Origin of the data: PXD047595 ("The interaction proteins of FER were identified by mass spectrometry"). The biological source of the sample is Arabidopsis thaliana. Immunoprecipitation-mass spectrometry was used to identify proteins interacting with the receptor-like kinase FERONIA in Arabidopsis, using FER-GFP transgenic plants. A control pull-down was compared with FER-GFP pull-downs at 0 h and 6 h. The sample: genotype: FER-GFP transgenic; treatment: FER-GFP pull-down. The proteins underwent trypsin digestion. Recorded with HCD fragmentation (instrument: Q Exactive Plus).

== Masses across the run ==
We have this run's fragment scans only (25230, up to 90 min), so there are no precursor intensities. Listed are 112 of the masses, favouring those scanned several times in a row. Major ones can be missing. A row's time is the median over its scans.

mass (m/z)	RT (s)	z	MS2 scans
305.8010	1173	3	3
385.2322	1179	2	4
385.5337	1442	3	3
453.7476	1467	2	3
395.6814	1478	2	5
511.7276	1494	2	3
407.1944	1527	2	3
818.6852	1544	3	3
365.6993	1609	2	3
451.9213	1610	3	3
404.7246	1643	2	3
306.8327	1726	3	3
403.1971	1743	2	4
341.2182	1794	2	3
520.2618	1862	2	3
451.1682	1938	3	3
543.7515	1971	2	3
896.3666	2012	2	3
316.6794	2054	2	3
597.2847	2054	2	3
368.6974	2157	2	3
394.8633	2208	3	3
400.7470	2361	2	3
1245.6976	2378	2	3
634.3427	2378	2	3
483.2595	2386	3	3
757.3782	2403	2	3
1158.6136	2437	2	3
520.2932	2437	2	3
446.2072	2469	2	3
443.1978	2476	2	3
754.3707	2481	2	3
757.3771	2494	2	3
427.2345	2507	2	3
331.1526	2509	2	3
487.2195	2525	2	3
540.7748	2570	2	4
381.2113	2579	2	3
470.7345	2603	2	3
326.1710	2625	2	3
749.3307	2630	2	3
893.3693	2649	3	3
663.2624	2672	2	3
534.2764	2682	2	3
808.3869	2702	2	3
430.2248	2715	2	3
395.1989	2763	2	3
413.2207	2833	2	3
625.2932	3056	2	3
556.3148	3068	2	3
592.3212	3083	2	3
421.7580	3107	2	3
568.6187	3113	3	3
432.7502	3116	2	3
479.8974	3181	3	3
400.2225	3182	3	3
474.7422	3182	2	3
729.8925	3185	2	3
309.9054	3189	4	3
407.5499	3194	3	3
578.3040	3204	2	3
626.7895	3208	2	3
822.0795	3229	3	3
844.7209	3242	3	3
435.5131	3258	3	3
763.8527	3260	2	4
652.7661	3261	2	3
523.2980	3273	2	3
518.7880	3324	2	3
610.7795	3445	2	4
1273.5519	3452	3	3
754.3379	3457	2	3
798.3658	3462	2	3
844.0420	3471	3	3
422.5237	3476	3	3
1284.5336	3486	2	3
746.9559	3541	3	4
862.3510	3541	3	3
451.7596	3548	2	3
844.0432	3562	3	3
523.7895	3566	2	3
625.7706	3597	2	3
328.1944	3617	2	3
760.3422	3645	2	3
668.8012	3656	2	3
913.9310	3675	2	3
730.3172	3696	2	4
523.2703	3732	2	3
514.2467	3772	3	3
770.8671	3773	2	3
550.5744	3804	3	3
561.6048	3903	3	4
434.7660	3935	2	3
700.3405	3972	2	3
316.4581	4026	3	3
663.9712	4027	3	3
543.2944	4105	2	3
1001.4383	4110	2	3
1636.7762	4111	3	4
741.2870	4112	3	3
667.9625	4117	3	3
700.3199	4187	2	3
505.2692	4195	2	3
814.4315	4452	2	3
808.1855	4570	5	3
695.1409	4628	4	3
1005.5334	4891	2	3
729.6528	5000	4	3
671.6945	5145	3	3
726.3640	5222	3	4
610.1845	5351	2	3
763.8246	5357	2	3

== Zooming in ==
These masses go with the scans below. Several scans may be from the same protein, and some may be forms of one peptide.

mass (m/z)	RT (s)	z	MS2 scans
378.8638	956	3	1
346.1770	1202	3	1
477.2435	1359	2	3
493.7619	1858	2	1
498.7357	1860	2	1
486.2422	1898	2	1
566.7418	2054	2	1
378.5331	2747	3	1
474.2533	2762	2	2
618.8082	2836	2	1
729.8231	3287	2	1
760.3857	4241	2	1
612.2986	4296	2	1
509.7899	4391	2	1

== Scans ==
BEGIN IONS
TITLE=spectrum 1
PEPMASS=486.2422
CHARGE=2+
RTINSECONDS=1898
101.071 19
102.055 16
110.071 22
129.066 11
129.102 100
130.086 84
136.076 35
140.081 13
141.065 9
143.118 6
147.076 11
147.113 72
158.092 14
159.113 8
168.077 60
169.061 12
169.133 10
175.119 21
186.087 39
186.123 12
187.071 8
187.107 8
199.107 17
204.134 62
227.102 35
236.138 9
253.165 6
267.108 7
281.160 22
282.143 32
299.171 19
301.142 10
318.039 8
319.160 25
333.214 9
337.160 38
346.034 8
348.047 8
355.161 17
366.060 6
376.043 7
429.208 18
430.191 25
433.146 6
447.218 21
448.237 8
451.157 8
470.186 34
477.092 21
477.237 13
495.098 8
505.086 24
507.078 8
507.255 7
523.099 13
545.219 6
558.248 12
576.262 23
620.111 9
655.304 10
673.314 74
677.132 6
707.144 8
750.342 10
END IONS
Best candidate: unidentified

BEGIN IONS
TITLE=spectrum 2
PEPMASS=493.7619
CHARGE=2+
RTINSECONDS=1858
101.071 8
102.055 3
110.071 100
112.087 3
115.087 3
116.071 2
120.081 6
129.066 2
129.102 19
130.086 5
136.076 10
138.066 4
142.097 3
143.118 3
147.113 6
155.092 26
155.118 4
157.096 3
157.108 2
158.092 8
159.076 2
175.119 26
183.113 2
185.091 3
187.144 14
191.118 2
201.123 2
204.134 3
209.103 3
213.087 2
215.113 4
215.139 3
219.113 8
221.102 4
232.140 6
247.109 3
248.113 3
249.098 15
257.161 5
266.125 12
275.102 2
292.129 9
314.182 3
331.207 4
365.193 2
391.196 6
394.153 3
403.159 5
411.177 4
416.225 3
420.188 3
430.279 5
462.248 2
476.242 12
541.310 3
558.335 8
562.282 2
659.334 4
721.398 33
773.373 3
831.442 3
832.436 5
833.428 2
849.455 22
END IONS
Best candidate: HQYQVVGR - 99%
From: Large ribosomal subunit protein eL20y (RPL18AB, P51418) (or a close relative)
Fragment assignments:
101.071	immonium Q
110.071	immonium H
112.087	immonium R-NH3
129.102	VG-CO internal
136.076	immonium Y
157.096	VG internal
157.108	y1-H2O
158.092	y1-NH3
175.119	y1
215.113	y2-NH3
232.140	y2
248.113	b2-H2O
249.098	b2-NH3
266.125	b2
292.129	QY internal
314.182	y3-NH3
331.207	y3
391.196	YQV internal
411.177	b3-H2O
420.188	QYQ internal
430.279	y4
541.310	y5-NH3
558.335	y5
721.398	y6
832.436	y7-NH3
849.455	y7

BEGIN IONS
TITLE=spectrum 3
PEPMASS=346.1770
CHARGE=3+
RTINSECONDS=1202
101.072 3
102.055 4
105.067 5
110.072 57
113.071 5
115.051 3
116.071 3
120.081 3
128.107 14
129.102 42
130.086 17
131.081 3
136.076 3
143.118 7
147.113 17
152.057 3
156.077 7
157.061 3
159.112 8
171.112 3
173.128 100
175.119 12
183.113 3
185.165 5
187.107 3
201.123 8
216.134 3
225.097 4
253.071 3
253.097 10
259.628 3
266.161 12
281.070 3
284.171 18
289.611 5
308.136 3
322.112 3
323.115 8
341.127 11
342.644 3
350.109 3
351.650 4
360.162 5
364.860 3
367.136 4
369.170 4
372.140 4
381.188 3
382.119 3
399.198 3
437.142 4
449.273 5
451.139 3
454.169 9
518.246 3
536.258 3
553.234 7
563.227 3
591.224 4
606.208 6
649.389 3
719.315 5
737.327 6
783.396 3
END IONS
Best candidate: SIVSNHDHK - 99%
From: ARM repeat superfamily protein (At2g26780, F4IVJ8)
Fragment assignments:
110.072	immonium H
129.102	y1-H2O
130.086	y1-NH3
147.113	y1
159.112	VS-CO internal
173.128	a2
183.113	b2-H2O
187.107	VS internal
201.123	b2
259.628	y4-H2O^2
266.161	y2-H2O
284.171	y2
360.162	y6-H2O^2
367.136	NHD internal
369.170	y6^2
381.188	y3-H2O
399.198	y3
454.169	SNHD internal
518.246	y4-H2O
536.258	y4
719.315	y6-H2O
737.327	y6

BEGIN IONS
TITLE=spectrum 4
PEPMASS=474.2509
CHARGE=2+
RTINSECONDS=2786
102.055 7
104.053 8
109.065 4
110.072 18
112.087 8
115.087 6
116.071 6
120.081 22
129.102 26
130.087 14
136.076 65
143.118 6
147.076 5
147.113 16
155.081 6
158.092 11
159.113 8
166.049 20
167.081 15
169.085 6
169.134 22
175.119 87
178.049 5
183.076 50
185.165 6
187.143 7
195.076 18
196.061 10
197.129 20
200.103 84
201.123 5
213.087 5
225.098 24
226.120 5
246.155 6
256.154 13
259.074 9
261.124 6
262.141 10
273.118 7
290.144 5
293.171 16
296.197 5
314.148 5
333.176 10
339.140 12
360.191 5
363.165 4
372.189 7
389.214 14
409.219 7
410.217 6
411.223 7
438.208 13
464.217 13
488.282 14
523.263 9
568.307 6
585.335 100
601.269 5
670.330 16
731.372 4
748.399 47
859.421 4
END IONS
Best candidate: AQYPVVDR - 99%
From: At4g16450 (DL4250W, Q84W12)
Fragment assignments:
112.087	immonium R-NH3
136.076	immonium Y
158.092	y1-NH3
169.134	PV-CO internal
175.119	y1
183.076	b2-NH3
197.129	PV internal
200.103	b2
261.124	YP internal
273.118	y2-NH3
290.144	y2
293.171	y5^2
296.197	PVV internal
360.191	YPV internal
363.165	b3
372.189	y3-NH3
389.214	y3
411.223	PVVD internal
488.282	y4
568.307	y5-NH3
585.335	y5
731.372	y6-NH3
748.399	y6

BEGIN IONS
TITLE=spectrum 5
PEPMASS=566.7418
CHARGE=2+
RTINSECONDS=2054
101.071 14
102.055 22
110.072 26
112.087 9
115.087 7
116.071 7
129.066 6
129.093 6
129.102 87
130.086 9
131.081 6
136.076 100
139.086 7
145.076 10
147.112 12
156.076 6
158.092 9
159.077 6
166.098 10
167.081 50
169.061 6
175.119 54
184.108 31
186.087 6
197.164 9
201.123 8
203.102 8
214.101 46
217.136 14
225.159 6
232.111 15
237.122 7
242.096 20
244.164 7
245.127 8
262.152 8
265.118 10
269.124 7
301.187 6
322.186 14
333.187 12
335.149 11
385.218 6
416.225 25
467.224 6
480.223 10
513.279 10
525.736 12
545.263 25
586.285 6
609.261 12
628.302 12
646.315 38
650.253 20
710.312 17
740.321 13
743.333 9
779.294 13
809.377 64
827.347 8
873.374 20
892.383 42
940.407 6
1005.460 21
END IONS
Best candidate: QMYTEM[+15.9949]ASR - 99%
From: Large ribosomal subunit protein eL20y (RPL18AB, P51418) (or a close relative)
Fragment assignments:
101.071	a1
102.055	immonium E
112.087	immonium R-NH3
136.076	immonium Y
158.092	y1-NH3
175.119	y1
232.111	a2
242.096	b2-H2O
262.152	y2
333.187	y3
416.225	y4-CH4SO
480.223	y4
545.263	y5-CH4SO
609.261	y5
646.315	y6-CH4SO
710.312	y6
809.377	y7-CH4SO
873.374	y7

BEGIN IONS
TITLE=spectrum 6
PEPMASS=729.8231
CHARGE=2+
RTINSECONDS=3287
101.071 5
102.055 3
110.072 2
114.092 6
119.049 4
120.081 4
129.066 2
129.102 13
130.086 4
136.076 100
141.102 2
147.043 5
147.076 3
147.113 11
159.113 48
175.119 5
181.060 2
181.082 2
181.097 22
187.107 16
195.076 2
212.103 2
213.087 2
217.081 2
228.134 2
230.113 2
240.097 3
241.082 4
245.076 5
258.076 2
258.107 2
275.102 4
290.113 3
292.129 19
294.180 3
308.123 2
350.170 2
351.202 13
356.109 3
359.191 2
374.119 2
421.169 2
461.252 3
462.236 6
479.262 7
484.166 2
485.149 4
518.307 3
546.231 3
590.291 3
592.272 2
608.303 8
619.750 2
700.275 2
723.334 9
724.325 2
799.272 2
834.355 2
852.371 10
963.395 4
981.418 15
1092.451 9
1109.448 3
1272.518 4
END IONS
Best candidate: SVYQEEDEQGFK - 99%
From: 3-ketoacyl-CoA synthase 10 (FDH, Q570B4)
Fragment assignments:
101.071	immonium Q
102.055	immonium E
120.081	immonium F
129.102	y1-H2O
130.086	y1-NH3
136.076	immonium Y
147.113	y1
159.113	a2
187.107	b2
217.081	ED-CO internal
230.113	QE-CO internal
240.097	QE-H2O internal
245.076	ED internal
258.107	QE internal
292.129	YQ internal
294.180	y2
350.170	b3
351.202	y3
356.109	EED-H2O internal
374.119	EED internal
421.169	YQE internal
461.252	y4-H2O
462.236	y4-NH3
479.262	y4
546.231	y9-H2O^2
590.291	y5-H2O
608.303	y5
723.334	y6
834.355	y7-H2O
852.371	y7
963.395	y8-H2O
981.418	y8
1092.451	y9-NH3

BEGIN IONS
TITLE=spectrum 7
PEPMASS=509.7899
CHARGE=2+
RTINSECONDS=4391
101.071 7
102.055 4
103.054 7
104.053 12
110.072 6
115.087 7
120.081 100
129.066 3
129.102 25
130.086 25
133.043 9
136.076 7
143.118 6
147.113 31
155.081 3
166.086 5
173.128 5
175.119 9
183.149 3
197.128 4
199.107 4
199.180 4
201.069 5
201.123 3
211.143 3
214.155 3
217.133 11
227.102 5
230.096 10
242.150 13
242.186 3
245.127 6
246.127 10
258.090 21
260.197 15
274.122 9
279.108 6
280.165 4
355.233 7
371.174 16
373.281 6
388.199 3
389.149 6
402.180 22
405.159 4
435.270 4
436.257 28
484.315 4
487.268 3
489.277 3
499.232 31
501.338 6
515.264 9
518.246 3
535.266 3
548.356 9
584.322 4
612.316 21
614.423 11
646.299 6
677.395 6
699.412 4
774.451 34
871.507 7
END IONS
Best candidate: FPC[+57.0215]IQIIK - 99%
From: Large ribosomal subunit protein eL20y (RPL18AB, P51418) (or a close relative)
Fragment assignments:
101.071	immonium Q
120.081	immonium F
129.102	y1-H2O
130.086	y1-NH3
133.043	immonium C(cam)
147.113	y1
214.155	IQ-CO internal
217.133	a2
230.096	PC[+57.0215]-CO internal
242.150	IQ internal
242.186	y2-H2O
245.127	b2
246.127	C[+57.0215]I-CO internal
258.090	PC[+57.0215] internal
260.197	y2
274.122	C[+57.0215]I internal
355.233	IQI internal
371.174	PC[+57.0215]I internal
373.281	y3
402.180	C[+57.0215]IQ internal
405.159	b3
436.257	y7^2
484.315	y4-NH3
499.232	PC[+57.0215]IQ internal
501.338	y4
515.264	C[+57.0215]IQI internal
518.246	b4
612.316	PC[+57.0215]IQI internal
614.423	y5
646.299	b5
774.451	y6
871.507	y7

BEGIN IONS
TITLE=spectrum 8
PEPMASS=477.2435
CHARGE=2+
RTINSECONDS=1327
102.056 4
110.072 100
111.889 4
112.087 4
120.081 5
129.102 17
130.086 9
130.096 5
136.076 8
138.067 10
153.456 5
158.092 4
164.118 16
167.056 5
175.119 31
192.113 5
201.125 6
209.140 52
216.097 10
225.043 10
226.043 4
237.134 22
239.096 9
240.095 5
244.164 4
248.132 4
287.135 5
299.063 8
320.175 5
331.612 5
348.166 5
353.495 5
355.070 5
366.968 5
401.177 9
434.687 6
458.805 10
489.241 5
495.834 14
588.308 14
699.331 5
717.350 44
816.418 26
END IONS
Best candidate: HVEVANER - 99%
From: Protein PELOTA 1 (PEL1, Q9ZT87)
Fragment assignments:
102.056	immonium E
110.072	immonium H
112.087	immonium R-NH3
158.092	y1-NH3
175.119	y1
209.140	a2
237.134	b2
287.135	y2-NH3
348.166	b3-H2O
401.177	y3-NH3
489.241	y4
588.308	y5
717.350	y6
816.418	y7

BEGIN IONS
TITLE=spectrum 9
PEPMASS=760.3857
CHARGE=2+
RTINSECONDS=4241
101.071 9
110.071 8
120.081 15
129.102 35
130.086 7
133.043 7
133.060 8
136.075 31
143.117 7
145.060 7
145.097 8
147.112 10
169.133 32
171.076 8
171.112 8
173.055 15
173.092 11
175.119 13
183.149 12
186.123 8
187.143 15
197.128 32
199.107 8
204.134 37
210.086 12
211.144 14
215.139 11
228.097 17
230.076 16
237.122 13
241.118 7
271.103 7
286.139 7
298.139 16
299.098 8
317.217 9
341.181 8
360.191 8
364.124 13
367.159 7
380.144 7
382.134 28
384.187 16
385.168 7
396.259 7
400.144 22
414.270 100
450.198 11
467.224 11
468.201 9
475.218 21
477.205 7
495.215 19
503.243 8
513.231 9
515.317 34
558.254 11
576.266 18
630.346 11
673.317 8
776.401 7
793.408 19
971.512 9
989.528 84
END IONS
Best candidate: GDGSTIPVYDTPIGK - 99%
From: Nitrilase 1 (NIT1, P32961) (or a close relative)
Fragment assignments:
129.102	y1-H2O
130.086	y1-NH3
136.075	immonium Y
143.117	IG-CO internal
145.060	a2
147.112	y1
169.133	PV-CO internal
171.112	IG internal
173.055	b2
183.149	IP-CO internal
186.123	y2-H2O
187.143	TI-CO internal
197.128	PV internal
199.107	TP internal
204.134	y2
211.144	IP internal
215.139	TI internal
230.076	b3
299.098	b4-H2O
317.217	y3
360.191	PVY internal
380.144	YDT internal
396.259	y4-H2O
400.144	b5-H2O
414.270	y4
475.218	PVYD internal
513.231	b6-H2O
515.317	y5
576.266	PVYDT internal
630.346	y6
673.317	PVYDTP internal
793.408	y7
971.512	y9-H2O
989.528	y9

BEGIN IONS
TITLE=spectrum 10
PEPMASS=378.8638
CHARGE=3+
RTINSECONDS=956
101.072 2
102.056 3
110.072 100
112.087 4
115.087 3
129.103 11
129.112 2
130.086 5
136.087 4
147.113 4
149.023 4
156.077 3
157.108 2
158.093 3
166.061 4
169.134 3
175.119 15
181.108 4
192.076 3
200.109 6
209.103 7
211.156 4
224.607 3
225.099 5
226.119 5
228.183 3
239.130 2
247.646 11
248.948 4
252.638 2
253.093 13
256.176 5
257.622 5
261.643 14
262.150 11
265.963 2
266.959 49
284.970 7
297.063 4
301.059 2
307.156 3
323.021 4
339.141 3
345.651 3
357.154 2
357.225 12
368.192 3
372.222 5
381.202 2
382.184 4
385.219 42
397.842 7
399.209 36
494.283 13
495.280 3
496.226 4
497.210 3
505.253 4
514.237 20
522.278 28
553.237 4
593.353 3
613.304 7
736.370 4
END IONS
Best candidate: RVEHVDHSR - 99%
From: Monodehydroascorbate reductase 1, peroxisomal (MDAR1, Q9LFA3)
Fragment assignments:
102.056	immonium E
110.072	immonium H
112.087	immonium R-NH3
129.112	a1
157.108	y1-H2O
158.093	y1-NH3
175.119	y1
200.109	y3^2
225.099	HS internal
228.183	a2
252.638	b4-H2O^2
253.093	DH internal
256.176	b2
257.622	y4^2
261.643	b4^2
262.150	y2
307.156	y5^2
357.225	a3
368.192	b3-NH3
381.202	y3-H2O
382.184	y3-NH3
385.219	b3
399.209	y3
494.283	a4
496.226	y4-H2O
497.210	y4-NH3
505.253	b4-NH3
514.237	y4
522.278	b4
613.304	y5
736.370	b6

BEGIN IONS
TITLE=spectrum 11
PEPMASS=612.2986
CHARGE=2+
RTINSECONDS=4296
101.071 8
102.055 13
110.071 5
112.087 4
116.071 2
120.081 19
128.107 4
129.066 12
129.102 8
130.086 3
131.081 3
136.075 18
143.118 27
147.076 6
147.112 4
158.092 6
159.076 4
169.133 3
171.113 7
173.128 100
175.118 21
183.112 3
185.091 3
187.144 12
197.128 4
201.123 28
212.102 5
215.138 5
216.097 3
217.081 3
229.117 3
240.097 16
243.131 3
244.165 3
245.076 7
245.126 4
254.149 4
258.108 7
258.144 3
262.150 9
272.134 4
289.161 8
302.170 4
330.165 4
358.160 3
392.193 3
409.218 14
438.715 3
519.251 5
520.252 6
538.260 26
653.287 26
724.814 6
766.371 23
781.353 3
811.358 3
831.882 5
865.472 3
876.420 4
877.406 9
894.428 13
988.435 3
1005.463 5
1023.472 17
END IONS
Best candidate: SLEQLDEFSR - 99%
From: Cytochrome b559 subunit alpha (psbE, P56779)
Fragment assignments:
101.071	immonium Q
102.055	immonium E
112.087	immonium R-NH3
120.081	immonium F
158.092	y1-NH3
173.128	a2
175.118	y1
183.112	b2-H2O
201.123	b2
215.138	LE-CO internal
217.081	DE-CO internal
229.117	LD internal
240.097	EQ-H2O internal
243.131	LE internal
245.076	DE internal
245.126	y2-NH3
258.108	EQ internal
262.150	y2
302.170	a3
330.165	b3
358.160	LDE internal
392.193	y3-NH3
409.218	y3
438.715	y7-H2O^2
520.252	y4-H2O
538.260	y4
653.287	y5
766.371	y6
876.420	y7-H2O
877.406	y7-NH3
894.428	y7
1005.463	y8-H2O
1023.472	y8

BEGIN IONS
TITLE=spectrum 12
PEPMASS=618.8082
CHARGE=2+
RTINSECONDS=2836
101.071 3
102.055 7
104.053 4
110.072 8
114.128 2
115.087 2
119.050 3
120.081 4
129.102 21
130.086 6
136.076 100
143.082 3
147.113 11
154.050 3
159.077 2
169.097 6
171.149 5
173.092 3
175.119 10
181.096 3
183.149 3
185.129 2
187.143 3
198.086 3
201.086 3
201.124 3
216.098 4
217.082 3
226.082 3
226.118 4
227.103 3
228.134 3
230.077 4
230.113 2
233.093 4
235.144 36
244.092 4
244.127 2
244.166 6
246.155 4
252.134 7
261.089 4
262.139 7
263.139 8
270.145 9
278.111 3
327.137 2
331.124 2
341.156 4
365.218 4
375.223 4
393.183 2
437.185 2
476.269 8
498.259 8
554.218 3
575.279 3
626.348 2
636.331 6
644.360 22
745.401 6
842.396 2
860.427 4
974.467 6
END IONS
Best candidate: VYNDTPATIDK - 75% / VYNDTPATLDK - 20%
From: Nitrilase 1 (NIT1, P32961) (or a close relative)
Fragment assignments (best match):
129.102	y1-H2O
130.086	y1-NH3
136.076	immonium Y
147.113	y1
169.097	PA internal
173.092	AT internal
217.082	DT internal
230.077	ND internal
235.144	a2
244.127	y2-H2O
252.134	TPA-H2O internal
262.139	y2
263.139	b2
270.145	TPA internal
278.111	YN internal
331.124	NDT internal
375.223	y3
476.269	y4
626.348	y6-H2O
644.360	y6
745.401	y7
860.427	y8
974.467	y9

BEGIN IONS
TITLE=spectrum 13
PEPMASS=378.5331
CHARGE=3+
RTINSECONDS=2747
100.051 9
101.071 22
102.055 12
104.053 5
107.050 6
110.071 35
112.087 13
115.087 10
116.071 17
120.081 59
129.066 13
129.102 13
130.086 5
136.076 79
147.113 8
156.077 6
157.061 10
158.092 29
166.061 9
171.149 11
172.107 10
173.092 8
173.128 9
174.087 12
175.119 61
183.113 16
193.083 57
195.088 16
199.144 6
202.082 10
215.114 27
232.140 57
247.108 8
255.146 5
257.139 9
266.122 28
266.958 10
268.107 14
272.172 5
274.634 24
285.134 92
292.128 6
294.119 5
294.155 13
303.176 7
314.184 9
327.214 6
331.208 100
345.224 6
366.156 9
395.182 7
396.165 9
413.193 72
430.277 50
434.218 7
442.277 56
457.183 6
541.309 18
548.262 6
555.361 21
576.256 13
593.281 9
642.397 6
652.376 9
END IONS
Against scan 2, the neutral mass is about 147.07 Da heavier. The peaks in common include that scan's y1, y2, y3 and y4. Moved by the same mass: that scan's b2 to 413.193 (b3 here).
Best candidate: FHQYQVVGR - 99%
From: Large ribosomal subunit protein eL20y (RPL18AB, P51418) (or a close relative)
Fragment assignments:
101.071	immonium Q
110.071	immonium H
112.087	immonium R-NH3
120.081	immonium F
136.076	immonium Y
158.092	y1-NH3
171.149	VV-CO internal
175.119	y1
199.144	VV internal
215.114	y2-NH3
232.140	y2
257.139	a2
266.122	HQ internal
285.134	b2
292.128	QY internal
314.184	y3-NH3
331.208	y3
395.182	b3-H2O
396.165	b3-NH3
413.193	b3
430.277	y4
541.309	y5-NH3
548.262	a4
576.256	b4

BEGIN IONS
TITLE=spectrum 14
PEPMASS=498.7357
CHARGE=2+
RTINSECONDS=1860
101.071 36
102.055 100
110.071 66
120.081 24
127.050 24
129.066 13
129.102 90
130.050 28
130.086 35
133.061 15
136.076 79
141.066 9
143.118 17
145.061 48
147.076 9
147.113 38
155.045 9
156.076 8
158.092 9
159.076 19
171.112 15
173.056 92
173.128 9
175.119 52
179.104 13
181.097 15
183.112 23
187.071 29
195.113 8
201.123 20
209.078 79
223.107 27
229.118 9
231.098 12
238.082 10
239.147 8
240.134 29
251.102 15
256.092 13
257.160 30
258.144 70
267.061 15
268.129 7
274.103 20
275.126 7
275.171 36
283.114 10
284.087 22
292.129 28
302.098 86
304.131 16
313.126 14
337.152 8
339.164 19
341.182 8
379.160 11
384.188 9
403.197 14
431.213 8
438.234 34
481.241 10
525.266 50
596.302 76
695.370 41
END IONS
Best candidate: DGEVASYQK - 99%
From: At4g16450 (DL4250W, Q84W12)
Fragment assignments:
101.071	immonium Q
102.055	immonium E
129.102	y1-H2O
130.086	y1-NH3
136.076	immonium Y
141.066	AS-H2O internal
143.118	VA-CO internal
145.061	a2
147.113	y1
155.045	b2-H2O
159.076	AS internal
171.112	VA internal
173.056	b2
187.071	GE internal
201.123	EV-CO internal
223.107	SY-CO internal
229.118	EV internal
251.102	SY internal
257.160	y2-H2O
258.144	y2-NH3
274.103	a3
275.171	y2
284.087	b3-H2O
292.129	YQ internal
302.098	b3
379.160	SYQ internal
438.234	y3
525.266	y4
596.302	y5
695.370	y6

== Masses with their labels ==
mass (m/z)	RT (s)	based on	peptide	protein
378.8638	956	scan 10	RVEHVDHSR	MDAR1
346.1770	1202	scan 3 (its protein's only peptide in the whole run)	SIVSNHDHK	ARM repeat superfamily protein (F4IVJ8) (rests on one peptide)
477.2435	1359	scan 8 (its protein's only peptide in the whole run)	HVEVANER	PEL1 (rests on one peptide)
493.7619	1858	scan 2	HQYQVVGR	RPL18AB (or a close relative)
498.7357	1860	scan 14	DGEVASYQK	At4g16450 (Q84W12)
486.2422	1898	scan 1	unassigned	-
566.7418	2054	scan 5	QMYTEM[+15.9949]ASR	RPL18AB (or a close relative)
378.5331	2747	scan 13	FHQYQVVGR	RPL18AB (or a close relative)
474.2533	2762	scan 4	AQYPVVDR	At4g16450 (Q84W12)
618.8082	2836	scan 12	VYNDTPATIDK (I or L uncertain)	NIT1 (or a close relative)
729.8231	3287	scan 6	SVYQEEDEQGFK	FDH
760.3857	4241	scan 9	GDGSTIPVYDTPIGK	NIT1 (or a close relative)
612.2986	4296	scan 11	SLEQLDEFSR	psbE
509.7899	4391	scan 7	FPC[+57.0215]IQIIK	RPL18AB (or a close relative)

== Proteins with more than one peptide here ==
- Scans 2, 5, 7 and 13: 4 peptides of Large ribosomal subunit protein eL20y (RPL18AB, P51418). These scans cover residues 6-14, 107-115 and 120-127 of its 178 residues. Each could also come from a close relative.
- Scans 4 and 14: 2 peptides of At4g16450 (DL4250W, Q84W12). These scans cover residues 11-18 and 92-100 of its 106 residues.
- Scans 9 and 12: 2 peptides of Nitrilase 1 (NIT1, P32961). These scans cover residues 35-45 and 166-180 of its 346 residues. Each could also come from a close relative.